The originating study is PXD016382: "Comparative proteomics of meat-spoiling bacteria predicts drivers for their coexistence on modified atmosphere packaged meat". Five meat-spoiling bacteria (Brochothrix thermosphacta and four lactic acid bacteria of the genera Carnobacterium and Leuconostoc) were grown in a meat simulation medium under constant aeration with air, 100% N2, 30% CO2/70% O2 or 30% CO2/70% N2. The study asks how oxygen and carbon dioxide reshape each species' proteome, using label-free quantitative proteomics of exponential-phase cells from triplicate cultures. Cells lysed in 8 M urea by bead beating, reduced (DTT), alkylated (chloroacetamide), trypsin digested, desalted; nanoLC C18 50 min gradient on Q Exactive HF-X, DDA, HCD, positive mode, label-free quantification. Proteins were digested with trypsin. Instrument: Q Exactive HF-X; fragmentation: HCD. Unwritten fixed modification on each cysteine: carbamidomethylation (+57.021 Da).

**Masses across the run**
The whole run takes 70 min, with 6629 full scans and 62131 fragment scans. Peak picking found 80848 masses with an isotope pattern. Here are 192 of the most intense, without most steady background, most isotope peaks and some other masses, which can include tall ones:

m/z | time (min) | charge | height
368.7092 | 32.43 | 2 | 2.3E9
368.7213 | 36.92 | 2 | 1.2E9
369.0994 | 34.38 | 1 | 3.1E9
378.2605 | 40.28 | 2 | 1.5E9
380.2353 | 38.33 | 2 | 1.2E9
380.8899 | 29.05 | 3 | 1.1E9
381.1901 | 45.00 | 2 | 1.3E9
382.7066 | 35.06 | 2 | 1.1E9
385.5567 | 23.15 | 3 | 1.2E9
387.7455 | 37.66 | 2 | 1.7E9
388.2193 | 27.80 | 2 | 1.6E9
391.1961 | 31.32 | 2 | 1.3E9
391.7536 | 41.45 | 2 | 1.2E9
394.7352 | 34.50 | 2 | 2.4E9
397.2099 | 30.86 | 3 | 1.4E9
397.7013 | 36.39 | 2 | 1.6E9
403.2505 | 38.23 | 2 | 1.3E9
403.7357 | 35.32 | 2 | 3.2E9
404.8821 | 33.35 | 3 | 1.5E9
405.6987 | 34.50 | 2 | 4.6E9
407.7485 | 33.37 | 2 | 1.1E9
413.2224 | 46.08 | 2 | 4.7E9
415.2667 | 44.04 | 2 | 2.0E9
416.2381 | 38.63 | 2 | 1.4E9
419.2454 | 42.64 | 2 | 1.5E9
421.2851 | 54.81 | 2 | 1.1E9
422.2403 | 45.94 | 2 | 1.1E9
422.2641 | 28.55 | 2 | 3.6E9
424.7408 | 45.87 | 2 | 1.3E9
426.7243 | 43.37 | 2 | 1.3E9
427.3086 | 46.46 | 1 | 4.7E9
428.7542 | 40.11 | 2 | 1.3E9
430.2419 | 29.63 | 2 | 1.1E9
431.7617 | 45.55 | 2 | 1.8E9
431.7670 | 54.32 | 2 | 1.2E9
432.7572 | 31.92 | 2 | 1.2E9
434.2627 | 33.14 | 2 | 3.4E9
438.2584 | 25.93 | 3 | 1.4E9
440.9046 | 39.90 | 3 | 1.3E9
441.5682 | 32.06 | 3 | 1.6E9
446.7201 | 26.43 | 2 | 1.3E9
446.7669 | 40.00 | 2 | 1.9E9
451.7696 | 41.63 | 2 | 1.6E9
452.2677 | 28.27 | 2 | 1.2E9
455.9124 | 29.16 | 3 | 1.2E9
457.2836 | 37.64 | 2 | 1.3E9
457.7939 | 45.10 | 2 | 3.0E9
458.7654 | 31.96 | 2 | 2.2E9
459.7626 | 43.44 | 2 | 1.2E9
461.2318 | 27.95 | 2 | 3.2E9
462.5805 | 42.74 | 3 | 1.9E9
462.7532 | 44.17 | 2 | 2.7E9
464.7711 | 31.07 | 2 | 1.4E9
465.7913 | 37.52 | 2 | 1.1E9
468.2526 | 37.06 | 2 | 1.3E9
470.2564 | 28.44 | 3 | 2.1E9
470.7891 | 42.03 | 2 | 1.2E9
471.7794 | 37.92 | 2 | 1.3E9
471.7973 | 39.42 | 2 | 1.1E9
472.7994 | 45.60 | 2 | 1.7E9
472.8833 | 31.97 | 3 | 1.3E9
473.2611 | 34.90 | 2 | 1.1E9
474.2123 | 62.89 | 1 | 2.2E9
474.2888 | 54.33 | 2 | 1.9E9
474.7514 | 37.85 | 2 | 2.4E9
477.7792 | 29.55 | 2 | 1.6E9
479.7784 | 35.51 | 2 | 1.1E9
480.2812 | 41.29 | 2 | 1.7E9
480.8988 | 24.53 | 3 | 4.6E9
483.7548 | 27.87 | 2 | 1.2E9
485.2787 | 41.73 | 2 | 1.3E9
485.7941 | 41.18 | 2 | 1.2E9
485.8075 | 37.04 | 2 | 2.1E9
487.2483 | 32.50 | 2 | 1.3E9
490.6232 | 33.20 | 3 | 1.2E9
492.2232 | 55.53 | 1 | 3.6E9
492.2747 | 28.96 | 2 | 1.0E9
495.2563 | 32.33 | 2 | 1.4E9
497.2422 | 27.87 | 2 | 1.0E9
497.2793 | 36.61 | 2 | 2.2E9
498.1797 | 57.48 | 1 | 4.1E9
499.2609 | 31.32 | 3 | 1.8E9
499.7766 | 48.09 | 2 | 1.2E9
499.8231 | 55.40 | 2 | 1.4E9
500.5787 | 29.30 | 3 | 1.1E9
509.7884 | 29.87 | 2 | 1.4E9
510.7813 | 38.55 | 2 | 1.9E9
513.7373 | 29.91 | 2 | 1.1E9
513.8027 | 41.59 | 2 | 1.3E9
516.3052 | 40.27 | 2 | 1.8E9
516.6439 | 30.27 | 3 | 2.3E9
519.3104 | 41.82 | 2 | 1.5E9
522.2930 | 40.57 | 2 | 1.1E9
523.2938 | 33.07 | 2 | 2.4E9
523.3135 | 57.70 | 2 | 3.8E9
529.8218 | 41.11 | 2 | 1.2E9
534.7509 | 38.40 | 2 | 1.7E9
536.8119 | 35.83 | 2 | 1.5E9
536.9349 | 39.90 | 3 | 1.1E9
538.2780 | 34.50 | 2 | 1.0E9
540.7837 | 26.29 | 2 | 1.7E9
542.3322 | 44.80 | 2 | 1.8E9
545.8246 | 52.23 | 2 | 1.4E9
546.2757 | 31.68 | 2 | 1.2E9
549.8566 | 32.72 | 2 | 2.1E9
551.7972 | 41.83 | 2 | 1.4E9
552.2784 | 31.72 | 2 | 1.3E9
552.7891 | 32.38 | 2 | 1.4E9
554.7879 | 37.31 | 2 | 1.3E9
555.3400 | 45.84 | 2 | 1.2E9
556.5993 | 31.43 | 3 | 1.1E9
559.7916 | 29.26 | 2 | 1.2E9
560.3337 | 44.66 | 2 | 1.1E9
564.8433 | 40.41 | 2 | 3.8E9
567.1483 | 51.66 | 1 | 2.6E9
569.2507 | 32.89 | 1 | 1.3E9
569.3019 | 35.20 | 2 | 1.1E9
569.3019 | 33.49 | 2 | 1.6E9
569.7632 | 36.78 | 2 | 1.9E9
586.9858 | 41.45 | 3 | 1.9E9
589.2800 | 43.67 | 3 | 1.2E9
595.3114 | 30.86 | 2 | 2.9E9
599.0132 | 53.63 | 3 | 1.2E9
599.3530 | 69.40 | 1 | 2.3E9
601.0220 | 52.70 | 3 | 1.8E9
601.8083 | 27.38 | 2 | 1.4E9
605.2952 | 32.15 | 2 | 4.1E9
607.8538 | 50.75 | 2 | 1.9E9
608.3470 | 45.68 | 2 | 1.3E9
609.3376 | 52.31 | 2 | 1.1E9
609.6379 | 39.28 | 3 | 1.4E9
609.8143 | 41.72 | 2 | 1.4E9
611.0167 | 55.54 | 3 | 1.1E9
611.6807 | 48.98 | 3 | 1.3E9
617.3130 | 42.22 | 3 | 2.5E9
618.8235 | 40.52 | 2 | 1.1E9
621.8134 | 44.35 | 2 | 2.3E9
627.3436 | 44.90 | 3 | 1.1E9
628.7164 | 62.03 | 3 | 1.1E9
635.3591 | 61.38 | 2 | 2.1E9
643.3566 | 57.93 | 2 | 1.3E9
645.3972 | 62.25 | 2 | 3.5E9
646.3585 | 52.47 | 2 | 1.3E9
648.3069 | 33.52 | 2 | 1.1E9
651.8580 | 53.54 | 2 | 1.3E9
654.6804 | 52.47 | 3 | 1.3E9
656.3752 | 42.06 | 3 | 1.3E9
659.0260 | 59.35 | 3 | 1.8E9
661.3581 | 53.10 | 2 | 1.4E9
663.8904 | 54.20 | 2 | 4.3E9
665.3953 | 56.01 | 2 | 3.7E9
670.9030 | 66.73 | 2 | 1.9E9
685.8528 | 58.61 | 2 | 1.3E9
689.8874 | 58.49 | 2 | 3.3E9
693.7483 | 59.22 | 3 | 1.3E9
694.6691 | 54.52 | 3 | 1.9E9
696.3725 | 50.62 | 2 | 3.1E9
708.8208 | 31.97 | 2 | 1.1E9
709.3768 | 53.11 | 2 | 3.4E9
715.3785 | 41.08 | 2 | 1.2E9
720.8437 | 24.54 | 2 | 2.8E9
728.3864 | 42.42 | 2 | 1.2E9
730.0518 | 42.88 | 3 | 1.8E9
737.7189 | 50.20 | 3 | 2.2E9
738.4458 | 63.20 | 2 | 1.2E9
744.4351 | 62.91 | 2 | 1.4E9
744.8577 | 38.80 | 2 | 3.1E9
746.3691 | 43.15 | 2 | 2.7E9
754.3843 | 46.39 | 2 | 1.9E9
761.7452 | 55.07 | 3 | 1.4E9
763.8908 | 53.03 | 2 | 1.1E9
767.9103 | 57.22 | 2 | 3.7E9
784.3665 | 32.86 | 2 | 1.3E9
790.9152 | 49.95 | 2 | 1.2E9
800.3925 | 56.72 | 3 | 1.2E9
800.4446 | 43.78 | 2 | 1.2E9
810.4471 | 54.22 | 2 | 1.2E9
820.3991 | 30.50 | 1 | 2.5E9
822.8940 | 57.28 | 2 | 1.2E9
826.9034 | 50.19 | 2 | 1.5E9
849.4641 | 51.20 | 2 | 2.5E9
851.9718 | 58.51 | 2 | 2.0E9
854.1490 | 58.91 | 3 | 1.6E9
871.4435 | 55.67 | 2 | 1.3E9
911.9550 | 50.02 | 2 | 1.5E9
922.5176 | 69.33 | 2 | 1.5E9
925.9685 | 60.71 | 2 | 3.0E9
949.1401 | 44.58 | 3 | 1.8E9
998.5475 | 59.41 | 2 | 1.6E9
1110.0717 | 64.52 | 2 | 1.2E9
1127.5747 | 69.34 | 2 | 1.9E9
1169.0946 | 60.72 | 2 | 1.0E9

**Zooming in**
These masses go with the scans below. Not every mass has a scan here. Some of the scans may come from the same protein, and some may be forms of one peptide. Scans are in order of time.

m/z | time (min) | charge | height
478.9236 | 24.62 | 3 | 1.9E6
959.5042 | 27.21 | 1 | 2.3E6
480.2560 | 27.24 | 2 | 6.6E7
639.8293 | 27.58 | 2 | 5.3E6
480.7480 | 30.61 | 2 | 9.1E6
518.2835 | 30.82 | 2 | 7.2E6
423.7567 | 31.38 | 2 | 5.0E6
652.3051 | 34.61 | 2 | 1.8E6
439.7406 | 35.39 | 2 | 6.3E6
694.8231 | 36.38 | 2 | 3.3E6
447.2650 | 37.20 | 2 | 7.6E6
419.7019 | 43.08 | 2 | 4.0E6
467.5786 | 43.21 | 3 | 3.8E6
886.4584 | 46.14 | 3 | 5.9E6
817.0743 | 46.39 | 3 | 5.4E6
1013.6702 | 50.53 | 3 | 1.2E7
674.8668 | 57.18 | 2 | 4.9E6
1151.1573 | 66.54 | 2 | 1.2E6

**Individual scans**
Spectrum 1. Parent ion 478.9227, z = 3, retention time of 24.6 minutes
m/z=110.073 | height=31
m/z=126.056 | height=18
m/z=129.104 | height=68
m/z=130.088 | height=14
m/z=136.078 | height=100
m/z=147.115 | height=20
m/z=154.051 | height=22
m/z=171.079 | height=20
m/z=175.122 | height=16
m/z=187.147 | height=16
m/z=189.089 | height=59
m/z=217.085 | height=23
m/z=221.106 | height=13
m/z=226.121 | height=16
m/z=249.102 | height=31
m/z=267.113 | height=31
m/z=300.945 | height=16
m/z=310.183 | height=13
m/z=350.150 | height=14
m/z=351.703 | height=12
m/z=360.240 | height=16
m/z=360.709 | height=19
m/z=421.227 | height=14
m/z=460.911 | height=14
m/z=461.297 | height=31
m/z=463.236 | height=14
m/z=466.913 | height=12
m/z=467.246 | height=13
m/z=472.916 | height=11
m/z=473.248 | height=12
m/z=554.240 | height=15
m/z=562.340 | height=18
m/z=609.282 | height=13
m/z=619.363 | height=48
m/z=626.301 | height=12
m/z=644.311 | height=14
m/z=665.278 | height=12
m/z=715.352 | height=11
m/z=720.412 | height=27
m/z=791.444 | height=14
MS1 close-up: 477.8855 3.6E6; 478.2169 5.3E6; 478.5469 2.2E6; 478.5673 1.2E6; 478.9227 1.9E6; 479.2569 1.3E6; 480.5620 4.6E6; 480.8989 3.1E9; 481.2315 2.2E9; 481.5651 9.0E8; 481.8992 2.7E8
Annotation: 175.122 [y1 +R], 360.240 [y3 +GK], 461.297 [y4 +T], 562.340 [y5 +T], 619.363 [y6 +G], 310.183 [y6^2], 720.412 [y7 +T], 360.709 [y7^2], 791.444 [y8 +A], 267.113 [b2 +EH], 644.311 [b5 +TLY], 715.352 [b6 +A], 351.703 [y7-H2O^2], 249.102 [b2-H2O], 350.150 [b3-H2O], 463.236 [b4-H2O], 626.301 [b5-H2O], 472.916 [precursor-H2O^3], 473.248 [precursor-NH3^3], 110.073 [H immonium], 136.078 [Y immonium]
Best candidate: EHTLYATGTTGKR [secure, 99%]

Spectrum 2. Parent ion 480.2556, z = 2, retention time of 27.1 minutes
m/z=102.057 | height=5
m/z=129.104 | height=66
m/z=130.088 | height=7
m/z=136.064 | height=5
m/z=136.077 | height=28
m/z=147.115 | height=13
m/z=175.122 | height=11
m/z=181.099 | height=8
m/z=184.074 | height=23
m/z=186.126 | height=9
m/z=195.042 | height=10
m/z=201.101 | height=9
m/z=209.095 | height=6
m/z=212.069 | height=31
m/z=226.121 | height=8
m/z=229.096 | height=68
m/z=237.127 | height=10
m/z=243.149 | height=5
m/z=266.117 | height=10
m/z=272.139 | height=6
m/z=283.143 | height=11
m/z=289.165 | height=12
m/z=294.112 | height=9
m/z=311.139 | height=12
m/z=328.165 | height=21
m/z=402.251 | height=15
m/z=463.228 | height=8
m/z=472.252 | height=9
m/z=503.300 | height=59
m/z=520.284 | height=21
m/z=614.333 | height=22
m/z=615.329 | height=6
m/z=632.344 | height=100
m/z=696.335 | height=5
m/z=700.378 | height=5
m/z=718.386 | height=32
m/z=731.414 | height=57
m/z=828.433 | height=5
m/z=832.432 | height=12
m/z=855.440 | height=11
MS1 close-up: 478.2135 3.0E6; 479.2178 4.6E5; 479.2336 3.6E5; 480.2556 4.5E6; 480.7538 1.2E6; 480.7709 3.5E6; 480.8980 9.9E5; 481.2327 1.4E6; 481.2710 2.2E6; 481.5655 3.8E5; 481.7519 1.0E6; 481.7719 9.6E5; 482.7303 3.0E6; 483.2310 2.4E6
Annotation: 175.122 [y1 +R], 289.165 [y2 +N], 402.251 [y3 +L], 503.300 [y4 +T], 632.344 [y5 +E], 731.414 [y6 +V], 229.096 [b2 +NN], 328.165 [b3 +V], 272.139 [y2-NH3], 243.149 [y4-H2O^2], 614.333 [y5-H2O], 828.433 [y7-NH3], 212.069 [b2-NH3], 311.139 [b3-NH3], 201.101 [a2], 102.057 [E immonium]
Best candidate: NNVETLNR [secure, 99%]

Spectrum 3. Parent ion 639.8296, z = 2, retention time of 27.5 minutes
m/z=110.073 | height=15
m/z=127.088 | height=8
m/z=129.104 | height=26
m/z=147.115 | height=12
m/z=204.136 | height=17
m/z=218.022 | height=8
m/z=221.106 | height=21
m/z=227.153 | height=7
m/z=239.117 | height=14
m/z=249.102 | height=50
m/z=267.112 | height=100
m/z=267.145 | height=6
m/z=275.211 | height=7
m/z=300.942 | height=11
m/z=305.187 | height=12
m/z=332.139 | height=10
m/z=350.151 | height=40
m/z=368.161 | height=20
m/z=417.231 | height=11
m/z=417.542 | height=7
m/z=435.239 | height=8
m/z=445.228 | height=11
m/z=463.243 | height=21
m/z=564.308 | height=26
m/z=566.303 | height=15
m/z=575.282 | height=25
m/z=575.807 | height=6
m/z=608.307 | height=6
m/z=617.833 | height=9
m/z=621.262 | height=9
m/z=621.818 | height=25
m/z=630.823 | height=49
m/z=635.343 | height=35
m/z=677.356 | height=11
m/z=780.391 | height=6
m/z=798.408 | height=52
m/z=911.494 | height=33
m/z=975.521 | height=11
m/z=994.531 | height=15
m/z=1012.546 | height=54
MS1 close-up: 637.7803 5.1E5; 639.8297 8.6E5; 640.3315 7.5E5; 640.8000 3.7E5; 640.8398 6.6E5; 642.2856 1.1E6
Compared with scan 1, this peptide measures about 156.10 Da lighter. The peaks in common include that scan's b2. Shifted by that mass: that scan's y3 to 204.136 (y2 here), y4 to 305.187 (y3 here), y7 to 564.308 (y6 here), y8 to 635.343 (y7 here).
Annotation: 147.115 [y1 +K], 204.136 [y2 +G], 305.187 [y3 +T], 564.308 [y6 +TGT], 635.343 [y7 +A], 798.408 [y8 +Y], 911.494 [y9 +L], 1012.546 [y10 +T], 267.112 [b2 +EH], 368.161 [b3 +T], 129.104 [y1-H2O], 780.391 [y8-H2O], 994.531 [y10-H2O], 566.303 [y11-H2O^2], 249.102 [b2-H2O], 350.151 [b3-H2O], 239.117 [a2], 630.823 [precursor-H2O^2], 110.073 [H immonium]
Best candidate: EHTLYATGTTGK [secure, 99%]

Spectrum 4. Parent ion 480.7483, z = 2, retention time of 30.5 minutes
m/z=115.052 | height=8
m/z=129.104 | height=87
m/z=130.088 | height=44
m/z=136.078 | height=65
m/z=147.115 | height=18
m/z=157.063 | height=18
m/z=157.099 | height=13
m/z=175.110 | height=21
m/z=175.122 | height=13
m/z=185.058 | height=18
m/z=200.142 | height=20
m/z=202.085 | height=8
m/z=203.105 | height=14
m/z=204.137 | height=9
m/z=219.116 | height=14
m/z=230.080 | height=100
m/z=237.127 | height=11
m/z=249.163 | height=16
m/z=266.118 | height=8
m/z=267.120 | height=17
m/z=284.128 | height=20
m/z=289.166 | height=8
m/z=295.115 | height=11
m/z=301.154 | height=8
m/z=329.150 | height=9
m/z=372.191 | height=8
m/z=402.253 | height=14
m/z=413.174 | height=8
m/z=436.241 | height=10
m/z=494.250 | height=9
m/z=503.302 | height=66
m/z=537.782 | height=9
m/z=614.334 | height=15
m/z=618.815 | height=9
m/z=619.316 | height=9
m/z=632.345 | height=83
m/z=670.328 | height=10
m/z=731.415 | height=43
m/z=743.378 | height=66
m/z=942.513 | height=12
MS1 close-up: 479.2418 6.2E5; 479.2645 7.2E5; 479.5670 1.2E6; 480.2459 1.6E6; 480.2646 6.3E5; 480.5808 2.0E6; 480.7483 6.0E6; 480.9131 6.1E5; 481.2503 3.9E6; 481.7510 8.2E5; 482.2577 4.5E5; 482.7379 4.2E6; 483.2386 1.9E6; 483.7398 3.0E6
Relative to scan 2, the neutral mass is about 0.99 Da heavier. Recurring here: that scan's y1, y2, y3, y4, y5 and y6. Shifted by that mass: that scan's b2 to 230.080, b3 to 329.150.
Annotation: 175.122 [y1 +R], 289.166 [y2 +N], 402.253 [y3 +L], 503.302 [y4 +T], 632.345 [y5 +E], 731.415 [y6 +V], 230.080 [b2 +NN[+0.9840]], 329.150 [b3 +V], 614.334 [y5-H2O], 202.085 [a2], 301.154 [a3]
Best candidate: NN[+0.9840]VETLNR [favoured, 70%]; else N[+0.9840]NVETLNR [outside chance, 30%]

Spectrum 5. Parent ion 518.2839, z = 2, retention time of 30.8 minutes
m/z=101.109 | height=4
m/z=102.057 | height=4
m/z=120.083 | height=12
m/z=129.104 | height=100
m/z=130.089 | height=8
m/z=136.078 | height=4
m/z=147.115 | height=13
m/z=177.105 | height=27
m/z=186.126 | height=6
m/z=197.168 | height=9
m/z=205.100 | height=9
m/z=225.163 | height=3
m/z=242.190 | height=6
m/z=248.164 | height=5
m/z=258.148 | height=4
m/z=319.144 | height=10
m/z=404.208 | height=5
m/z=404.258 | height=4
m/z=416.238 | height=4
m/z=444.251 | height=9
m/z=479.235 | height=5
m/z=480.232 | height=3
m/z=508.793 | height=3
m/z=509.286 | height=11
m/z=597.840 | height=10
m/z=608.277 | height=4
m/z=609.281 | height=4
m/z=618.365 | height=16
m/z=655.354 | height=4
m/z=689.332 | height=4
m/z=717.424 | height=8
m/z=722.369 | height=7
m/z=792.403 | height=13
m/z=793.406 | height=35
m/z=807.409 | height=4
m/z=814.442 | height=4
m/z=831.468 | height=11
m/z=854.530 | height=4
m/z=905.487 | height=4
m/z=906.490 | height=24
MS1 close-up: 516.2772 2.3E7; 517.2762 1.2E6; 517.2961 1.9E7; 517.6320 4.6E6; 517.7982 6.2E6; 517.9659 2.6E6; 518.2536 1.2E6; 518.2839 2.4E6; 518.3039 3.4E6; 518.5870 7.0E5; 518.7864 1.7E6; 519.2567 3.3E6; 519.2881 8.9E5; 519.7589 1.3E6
Annotation: 147.115 [y1 +K], 404.258 [y3 +KE], 717.424 [y6 +VVD], 831.468 [y7 +N], 416.238 [y7^2], 205.100 [b2 +GF], 319.144 [b3 +N], 129.104 [y1-H2O], 130.089 [y1-NH3], 258.148 [y2-H2O], 814.442 [y7-NH3], 177.105 [a2], 101.109 [K immonium], 102.057 [E immonium], 120.083 [F immonium]
Best candidate: GFNVVDKEK [favoured, 75%]

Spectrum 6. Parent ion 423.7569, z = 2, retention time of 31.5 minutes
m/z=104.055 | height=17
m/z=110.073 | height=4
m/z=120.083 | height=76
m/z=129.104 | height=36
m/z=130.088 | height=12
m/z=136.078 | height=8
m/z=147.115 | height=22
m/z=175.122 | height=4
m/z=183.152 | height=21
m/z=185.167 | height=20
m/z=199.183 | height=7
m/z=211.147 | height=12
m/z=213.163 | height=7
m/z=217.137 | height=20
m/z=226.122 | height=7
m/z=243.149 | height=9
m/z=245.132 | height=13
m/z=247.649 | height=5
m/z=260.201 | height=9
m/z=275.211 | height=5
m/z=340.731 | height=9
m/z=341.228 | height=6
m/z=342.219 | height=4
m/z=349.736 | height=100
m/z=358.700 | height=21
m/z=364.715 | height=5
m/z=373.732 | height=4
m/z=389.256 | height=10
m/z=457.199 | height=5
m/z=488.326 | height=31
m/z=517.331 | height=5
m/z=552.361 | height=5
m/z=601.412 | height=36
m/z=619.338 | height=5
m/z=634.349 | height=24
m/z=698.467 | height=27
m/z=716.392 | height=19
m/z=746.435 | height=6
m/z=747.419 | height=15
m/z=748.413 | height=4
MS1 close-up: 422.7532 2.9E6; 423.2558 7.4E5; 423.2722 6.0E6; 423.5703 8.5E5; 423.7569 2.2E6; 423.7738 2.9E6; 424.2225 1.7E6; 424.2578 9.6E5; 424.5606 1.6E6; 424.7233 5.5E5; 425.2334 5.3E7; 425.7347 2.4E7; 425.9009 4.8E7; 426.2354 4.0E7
Annotation: 147.115 [y1 +K], 634.349 [y6], 747.419 [y7 +L], 213.163 [b2 +VL], 130.088 [y1-NH3], 185.167 [a2]
Best candidate: VLGEVTTK [uncertain, 55%]; else VETIEKK [outside chance, 25%]

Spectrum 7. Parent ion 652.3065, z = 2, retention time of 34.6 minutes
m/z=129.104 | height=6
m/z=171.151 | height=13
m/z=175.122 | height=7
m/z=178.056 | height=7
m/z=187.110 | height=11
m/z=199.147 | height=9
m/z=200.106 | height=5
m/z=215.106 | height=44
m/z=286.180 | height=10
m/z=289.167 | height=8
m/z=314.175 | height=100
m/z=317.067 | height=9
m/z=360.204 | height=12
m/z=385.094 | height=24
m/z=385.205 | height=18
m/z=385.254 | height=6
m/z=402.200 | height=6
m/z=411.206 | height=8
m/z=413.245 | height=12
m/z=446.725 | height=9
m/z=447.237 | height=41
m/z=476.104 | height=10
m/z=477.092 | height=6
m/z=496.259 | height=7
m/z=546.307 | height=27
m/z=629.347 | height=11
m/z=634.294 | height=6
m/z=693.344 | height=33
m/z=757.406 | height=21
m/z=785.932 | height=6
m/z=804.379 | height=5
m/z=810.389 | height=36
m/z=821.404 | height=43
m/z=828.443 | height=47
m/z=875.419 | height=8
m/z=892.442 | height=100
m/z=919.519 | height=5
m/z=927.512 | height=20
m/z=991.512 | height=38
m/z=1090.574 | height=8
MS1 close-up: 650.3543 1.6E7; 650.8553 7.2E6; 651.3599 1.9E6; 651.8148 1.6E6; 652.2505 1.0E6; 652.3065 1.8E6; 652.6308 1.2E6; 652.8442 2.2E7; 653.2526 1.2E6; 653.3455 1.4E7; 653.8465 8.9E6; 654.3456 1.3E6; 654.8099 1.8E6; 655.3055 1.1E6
Annotation: none
Best candidate: unassigned

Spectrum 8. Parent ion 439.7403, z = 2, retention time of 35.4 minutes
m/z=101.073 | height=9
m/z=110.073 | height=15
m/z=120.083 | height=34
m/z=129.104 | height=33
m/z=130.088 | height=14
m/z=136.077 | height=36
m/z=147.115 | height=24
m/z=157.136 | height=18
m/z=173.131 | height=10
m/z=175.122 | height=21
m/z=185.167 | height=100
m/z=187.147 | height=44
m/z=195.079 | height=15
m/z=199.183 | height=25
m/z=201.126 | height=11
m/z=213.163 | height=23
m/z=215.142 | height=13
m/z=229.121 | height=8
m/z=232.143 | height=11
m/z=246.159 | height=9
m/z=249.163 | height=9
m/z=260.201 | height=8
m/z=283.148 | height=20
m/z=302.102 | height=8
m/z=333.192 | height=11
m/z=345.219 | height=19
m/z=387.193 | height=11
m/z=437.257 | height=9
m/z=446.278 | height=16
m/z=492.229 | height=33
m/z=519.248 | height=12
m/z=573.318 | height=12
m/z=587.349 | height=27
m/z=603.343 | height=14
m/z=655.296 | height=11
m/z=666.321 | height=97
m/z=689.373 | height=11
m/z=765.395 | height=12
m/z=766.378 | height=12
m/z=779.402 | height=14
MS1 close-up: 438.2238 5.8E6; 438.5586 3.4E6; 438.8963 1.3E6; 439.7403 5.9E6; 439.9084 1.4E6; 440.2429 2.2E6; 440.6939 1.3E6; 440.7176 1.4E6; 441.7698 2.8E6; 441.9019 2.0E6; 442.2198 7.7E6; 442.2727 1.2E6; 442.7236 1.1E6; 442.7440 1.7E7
Annotation: 147.115 [y1 +K], 519.248 [y4 +DQE], 666.321 [y5 +F], 779.402 [y6 +I], 213.163 [b2 +VI], 129.104 [y1-H2O], 130.088 [y1-NH3], 387.193 [y3-NH3], 185.167 [a2], 101.073 [Q immonium], 120.083 [F immonium]
Best candidate: VIFDQEK [secure, 98%]

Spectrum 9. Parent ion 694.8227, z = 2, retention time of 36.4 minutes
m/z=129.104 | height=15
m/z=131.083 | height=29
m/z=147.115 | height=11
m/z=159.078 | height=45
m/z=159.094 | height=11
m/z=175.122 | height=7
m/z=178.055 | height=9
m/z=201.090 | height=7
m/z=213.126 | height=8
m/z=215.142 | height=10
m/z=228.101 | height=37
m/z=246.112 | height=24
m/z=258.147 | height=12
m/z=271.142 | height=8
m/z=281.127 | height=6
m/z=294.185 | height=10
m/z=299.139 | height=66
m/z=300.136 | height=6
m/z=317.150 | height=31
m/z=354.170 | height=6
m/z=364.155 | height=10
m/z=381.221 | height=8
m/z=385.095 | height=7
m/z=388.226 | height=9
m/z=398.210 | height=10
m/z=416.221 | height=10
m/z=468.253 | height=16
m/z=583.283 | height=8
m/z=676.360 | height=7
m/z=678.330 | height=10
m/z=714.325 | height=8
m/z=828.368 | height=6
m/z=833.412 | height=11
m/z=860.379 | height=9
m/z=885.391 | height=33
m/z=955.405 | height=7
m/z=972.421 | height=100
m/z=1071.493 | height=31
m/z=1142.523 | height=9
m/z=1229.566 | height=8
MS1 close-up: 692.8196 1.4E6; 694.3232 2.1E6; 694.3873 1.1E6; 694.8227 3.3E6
Annotation: 147.115 [y1 +K], 294.185 [y2 +F], 381.221 [y3 +S], 468.253 [y4 +S], 583.283 [y5 +D], 714.325 [y6 +M], 828.368 [y7 +N], 885.391 [y8 +G], 972.421 [y9 +S], 1071.493 [y10 +V], 1142.523 [y11 +A], 1229.566 [y12 +S], 159.078 [b2 +SA], 246.112 [b3 +S], 317.150 [b4 +A], 416.221 [b5 +V], 129.104 [y1-H2O], 955.405 [y9-NH3], 228.101 [b3-H2O], 299.139 [b4-H2O], 398.210 [b5-H2O], 131.083 [a2], 388.226 [a5], 258.147 [int(SAV)]
Best candidate: SASAVSGNMDSSFK selected as M+1 [secure, 99%]

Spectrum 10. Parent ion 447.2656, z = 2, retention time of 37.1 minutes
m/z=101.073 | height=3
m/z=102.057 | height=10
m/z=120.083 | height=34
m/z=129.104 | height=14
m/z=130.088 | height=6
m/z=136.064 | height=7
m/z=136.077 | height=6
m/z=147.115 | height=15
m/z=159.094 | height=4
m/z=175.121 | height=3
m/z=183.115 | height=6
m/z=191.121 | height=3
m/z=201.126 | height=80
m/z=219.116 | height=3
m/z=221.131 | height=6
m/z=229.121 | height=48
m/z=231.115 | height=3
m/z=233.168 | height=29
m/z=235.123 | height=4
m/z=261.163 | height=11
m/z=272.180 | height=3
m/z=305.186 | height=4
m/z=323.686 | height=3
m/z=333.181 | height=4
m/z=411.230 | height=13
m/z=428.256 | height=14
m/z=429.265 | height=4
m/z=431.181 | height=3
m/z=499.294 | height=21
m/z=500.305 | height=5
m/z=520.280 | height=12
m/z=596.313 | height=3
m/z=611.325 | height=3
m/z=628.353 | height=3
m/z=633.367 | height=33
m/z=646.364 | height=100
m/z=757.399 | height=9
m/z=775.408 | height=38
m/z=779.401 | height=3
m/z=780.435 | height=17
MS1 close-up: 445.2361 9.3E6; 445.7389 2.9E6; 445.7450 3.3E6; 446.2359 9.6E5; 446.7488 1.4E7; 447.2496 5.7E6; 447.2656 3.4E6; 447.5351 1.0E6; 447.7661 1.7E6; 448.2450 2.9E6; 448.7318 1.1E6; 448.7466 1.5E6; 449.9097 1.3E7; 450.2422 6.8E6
Annotation: 147.115 [y1 +K], 305.186 [y3 +SA], 520.280 [y5 +SQ], 633.367 [y6 +L], 780.435 [y7 +F], 261.163 [b2 +IF], 129.104 [y1-H2O], 130.088 [y1-NH3], 201.126 [y2-NH3], 233.168 [a2], 101.073 [Q immonium], 120.083 [F immonium]
Best candidate: IFLSQSAK [secure, 99%]

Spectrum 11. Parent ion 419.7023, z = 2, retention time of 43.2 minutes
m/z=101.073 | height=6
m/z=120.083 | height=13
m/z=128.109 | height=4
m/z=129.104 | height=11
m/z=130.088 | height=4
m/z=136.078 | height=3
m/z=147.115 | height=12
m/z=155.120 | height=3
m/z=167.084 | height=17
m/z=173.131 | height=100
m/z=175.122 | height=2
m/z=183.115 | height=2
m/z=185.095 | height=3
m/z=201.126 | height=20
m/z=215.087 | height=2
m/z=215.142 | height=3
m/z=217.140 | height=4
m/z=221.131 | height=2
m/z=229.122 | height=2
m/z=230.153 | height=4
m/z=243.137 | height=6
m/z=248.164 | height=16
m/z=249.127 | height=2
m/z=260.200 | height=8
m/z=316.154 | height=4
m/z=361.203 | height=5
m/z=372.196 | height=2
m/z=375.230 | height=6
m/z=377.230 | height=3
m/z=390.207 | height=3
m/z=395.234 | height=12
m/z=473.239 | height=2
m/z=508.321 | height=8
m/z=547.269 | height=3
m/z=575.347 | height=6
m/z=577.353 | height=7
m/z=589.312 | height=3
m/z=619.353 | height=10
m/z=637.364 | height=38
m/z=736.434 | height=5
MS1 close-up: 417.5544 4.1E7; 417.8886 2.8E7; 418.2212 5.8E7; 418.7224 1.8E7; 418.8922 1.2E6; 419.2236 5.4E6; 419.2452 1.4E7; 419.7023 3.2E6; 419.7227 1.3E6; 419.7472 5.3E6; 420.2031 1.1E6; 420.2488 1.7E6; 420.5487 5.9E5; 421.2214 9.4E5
Annotation: 175.122 [y1 +R], 361.203 [y2 +W], 547.269 [y4 +AD], 120.083 [F immonium]
Best candidate: SGFADWR [probable, 90%]

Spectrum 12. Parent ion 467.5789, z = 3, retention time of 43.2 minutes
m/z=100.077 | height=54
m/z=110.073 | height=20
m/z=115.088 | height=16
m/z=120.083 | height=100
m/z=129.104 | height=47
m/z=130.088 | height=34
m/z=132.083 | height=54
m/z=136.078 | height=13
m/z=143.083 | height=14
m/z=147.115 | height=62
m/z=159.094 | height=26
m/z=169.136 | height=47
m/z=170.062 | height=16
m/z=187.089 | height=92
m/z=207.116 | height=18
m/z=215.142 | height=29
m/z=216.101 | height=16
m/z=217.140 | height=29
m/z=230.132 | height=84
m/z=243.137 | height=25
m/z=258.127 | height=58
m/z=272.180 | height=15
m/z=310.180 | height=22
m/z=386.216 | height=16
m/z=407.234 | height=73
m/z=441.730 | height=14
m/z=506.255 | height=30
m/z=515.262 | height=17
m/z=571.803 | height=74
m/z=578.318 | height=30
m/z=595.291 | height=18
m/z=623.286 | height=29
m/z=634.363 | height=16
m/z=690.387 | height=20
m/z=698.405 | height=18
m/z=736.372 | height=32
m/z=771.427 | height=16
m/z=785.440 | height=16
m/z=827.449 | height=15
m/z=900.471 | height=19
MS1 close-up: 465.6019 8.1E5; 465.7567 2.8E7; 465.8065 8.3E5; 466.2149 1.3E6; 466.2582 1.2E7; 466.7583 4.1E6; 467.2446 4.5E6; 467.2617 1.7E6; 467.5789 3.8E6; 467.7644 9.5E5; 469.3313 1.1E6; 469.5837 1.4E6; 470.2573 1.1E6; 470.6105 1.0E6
Annotation: 147.115 [y1 +K], 310.180 [y2 +Y], 407.234 [y3 +P], 634.363 [y5 +NI], 771.427 [y6 +H], 386.216 [y6^2], 900.471 [y7 +E], 515.262 [y8^2 +E], 571.803 [y9^2 +L], 258.127 [b2 +AW], 129.104 [y1-H2O], 130.088 [y1-NH3], 441.730 [y7-H2O^2], 506.255 [y8-H2O^2], 230.132 [a2], 215.142 [int(LE-CO)], 243.137 [int(LE)], 110.073 [H immonium], 136.078 [Y immonium], 159.094 [W immonium]
Best candidate: AWLEEHNIPYK selected as M+1 [secure, 99%]

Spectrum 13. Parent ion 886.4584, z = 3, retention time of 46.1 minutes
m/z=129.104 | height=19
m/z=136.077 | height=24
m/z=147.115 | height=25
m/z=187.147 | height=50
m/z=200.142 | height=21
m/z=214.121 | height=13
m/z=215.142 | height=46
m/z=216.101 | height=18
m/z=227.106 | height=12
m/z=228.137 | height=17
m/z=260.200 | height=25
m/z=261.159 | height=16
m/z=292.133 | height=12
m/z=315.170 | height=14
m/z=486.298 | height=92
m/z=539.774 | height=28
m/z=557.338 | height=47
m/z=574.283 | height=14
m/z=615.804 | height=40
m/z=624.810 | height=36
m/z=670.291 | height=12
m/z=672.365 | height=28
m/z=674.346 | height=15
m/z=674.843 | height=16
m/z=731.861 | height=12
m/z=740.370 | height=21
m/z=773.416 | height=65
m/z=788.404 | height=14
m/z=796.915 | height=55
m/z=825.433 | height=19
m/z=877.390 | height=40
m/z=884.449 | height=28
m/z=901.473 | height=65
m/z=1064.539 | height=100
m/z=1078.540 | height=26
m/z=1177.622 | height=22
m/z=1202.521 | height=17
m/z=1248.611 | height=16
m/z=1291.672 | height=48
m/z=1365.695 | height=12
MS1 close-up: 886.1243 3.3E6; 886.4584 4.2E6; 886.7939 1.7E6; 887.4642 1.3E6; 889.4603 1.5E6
Annotation: 147.115 [y1 +K], 260.200 [y2 +L], 486.298 [y4 +PE], 557.338 [y5 +A], 672.365 [y6 +D], 773.416 [y7 +T], 901.473 [y8 +Q], 1064.539 [y9 +Y], 1177.622 [y10 +L], 1291.672 [y11 +N], 215.142 [b2 +TL], 1078.540 [b9], 539.774 [b9^2], 1365.695 [b12 +STV], 740.370 [b13^2 +N], 796.915 [b14^2 +L], 129.104 [y1-H2O], 884.449 [y8-NH3], 574.283 [b10-H2O^2], 1248.611 [b11-H2O], 624.810 [b11-H2O^2], 674.346 [b12-H2O^2], 674.843 [b12-NH3^2], 731.861 [b13-NH3^2], 788.404 [b14-NH3^2], 187.147 [a2], 200.142 [int(NL-CO)], 214.121 [int(VN)], 216.101 [int(QS)], 227.106 [int(PE)], 228.137 [int(NL)], 292.133 [int(YQ)], 315.170 [int(TVN)], 136.077 [Y immonium]
Best candidate: TLLQEHNNQSTVNLYQTDAPELK selected as M+1 [secure, 99%]

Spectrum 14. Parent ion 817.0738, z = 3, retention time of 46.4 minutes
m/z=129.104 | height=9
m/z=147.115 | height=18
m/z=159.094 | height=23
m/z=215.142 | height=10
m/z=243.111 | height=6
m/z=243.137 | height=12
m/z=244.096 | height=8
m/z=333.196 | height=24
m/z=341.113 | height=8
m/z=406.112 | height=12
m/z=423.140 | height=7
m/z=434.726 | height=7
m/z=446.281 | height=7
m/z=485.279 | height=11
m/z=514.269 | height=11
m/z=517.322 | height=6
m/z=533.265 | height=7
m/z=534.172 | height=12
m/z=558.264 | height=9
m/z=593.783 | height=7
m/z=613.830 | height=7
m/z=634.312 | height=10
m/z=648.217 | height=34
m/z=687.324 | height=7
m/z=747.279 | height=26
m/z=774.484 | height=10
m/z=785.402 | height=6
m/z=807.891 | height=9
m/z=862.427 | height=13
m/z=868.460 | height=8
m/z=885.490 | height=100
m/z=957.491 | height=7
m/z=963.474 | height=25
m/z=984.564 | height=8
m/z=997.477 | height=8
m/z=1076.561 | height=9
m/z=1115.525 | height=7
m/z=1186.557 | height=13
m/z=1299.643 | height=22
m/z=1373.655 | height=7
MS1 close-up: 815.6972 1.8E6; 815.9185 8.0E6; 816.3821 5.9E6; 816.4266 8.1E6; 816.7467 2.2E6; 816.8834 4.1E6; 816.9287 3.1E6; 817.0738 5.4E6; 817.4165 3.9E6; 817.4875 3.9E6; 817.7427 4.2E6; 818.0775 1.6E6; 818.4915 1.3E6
Annotation: 147.115 [y1 +K], 533.265 [y4 +EEQ], 634.312 [y5 +T], 862.427 [y7 +DL], 963.474 [y8 +T], 1076.561 [y9 +I], 785.402 [b7], 957.491 [b9 +TA], 1373.655 [b13], 687.324 [b13^2], 129.104 [y1-H2O], 434.726 [b8-H2O^2]
Best candidate: VHGTIYNTATGEEITDLTEEQK [probable, 90%]

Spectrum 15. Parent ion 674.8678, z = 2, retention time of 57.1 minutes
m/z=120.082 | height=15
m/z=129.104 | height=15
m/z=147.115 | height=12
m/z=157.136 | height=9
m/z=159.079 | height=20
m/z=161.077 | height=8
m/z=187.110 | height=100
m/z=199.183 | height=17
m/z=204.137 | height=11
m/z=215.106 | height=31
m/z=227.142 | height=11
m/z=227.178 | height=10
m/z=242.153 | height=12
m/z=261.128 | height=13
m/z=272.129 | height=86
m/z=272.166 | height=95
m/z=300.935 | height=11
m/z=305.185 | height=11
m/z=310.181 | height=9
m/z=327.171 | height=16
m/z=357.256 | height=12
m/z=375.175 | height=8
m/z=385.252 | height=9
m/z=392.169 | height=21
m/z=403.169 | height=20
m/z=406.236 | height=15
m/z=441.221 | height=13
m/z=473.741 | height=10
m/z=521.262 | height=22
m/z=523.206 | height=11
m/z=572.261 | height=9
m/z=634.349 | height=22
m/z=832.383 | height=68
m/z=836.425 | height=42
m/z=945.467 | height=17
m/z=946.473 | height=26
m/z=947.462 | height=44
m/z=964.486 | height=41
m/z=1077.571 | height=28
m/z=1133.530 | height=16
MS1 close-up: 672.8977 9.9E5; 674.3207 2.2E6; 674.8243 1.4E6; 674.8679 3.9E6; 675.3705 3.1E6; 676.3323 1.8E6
Annotation: 147.115 [y1 +K], 204.137 [y2 +G], 305.185 [y3 +T], 406.236 [y4 +T], 521.262 [y5 +D], 634.349 [y6 +L], 836.425 [y7 +W[+15.9949]], 964.486 [y8 +Q], 1077.571 [y9 +I], 159.079 [b2 +TG], 272.166 [b3 +L], 385.252 [b4 +I], 129.104 [y1-H2O], 187.110 [y2-NH3], 946.473 [y8-H2O], 947.462 [y8-NH3], 473.741 [y8-H2O^2], 357.256 [a4], 199.183 [int(LI-CO)], 227.178 [int(LI)], 242.153 [int(IQ)]
Best candidate: TGLIQW[+15.9949]LDTTGK [probable, 90%]

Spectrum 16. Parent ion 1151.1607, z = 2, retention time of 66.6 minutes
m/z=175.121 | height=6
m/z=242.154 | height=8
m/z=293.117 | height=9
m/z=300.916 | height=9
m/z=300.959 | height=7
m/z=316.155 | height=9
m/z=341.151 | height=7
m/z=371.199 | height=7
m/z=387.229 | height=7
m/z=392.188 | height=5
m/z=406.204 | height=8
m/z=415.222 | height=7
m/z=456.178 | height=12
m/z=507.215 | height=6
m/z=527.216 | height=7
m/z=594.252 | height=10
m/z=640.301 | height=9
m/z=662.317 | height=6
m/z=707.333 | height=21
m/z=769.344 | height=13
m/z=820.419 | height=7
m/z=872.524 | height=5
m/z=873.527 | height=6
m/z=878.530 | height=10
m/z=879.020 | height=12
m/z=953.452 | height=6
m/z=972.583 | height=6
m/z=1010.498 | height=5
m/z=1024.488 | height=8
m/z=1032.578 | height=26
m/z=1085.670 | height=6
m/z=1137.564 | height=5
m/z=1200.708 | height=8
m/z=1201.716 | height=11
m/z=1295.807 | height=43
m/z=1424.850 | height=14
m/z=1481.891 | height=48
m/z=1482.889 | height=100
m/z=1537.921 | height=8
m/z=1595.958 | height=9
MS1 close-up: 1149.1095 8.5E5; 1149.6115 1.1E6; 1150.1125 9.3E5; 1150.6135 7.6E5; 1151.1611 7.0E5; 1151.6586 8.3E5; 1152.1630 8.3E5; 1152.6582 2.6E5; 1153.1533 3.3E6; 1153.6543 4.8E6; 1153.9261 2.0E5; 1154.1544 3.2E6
Annotation: 175.121 [y1 +R], 872.524 [y8], 1200.708 [y11 +TNI], 1481.891 [y14 +PLA], 316.155 [b3 +LSD], 415.222 [b4 +V], 707.333 [b6 +YE], 820.419 [b7 +I], 387.229 [a4], 392.188 [int(VYE)], 406.204 [int(YEI)], 507.215 [int(DVYE)], 873.527 [y8 M+1], 1201.716 [y11 M+1]
Best candidate: LSDVYEIPLATNIGTAEILLR [probable, 90%]

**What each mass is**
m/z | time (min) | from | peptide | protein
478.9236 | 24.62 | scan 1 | EHTLYATGTTGKR | mgsA
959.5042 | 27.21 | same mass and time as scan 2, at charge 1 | NNVETLNR | lacD
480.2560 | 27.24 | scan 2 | NNVETLNR | lacD
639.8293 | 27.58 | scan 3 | EHTLYATGTTGK | mgsA
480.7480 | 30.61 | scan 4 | NN[+0.9840]VETLNR (site uncertain) | lacD
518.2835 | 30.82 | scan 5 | GFNVVDKEK (uncertain) | LTA synthase family protein (A0AAW9K457), if the peptide is right
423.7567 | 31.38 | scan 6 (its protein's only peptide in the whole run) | VLGEVTTK (uncertain) | Transposase (A0A1Z5AX24), if the peptide is right (rests on one peptide)
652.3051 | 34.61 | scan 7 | no label | -
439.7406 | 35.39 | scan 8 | VIFDQEK | LTA synthase family protein (A0AAW9K457)
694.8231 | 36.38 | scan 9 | SASAVSGNMDSSFK selected as M+1 | LTA synthase family protein (A0AAW9K457)
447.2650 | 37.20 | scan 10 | IFLSQSAK | LTA synthase family protein (A0AAW9K457)
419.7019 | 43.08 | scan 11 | SGFADWR | mgsA
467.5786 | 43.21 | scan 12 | AWLEEHNIPYK selected as M+1 | spxA
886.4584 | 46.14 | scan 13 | TLLQEHNNQSTVNLYQTDAPELK selected as M+1 | LTA synthase family protein (A0AAW9K457)
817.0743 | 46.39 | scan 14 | VHGTIYNTATGEEITDLTEEQK | LTA synthase family protein (A0AAW9K457)
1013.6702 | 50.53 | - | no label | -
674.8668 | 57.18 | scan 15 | TGLIQW[+15.9949]LDTTGK | lacD
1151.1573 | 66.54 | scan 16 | LSDVYEIPLATNIGTAEILLR | mgsA

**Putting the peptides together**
- Scans 1, 3, 11 and 16: 4 peptides of Methylglyoxal synthase (mgsA, A0AAW9K6P3). These scans cover residues 28-40, 97-117 and 121-127 of its 140 residues.
- Scans 2, 4 and 15: 2 peptides of Tagatose 1,6-diphosphate aldolase (lacD, A0AAW9JLI2). These scans cover residues 300-319 of its 347 residues.
- Scans 8, 9, 10, 13 and 14: 5 peptides of LTA synthase family protein (RAK27_07395, A0AAW9K457). These scans cover residues 113-126, 398-405, 584-612 and 669-691 of its 691 residues. Scan 5 may belong here too.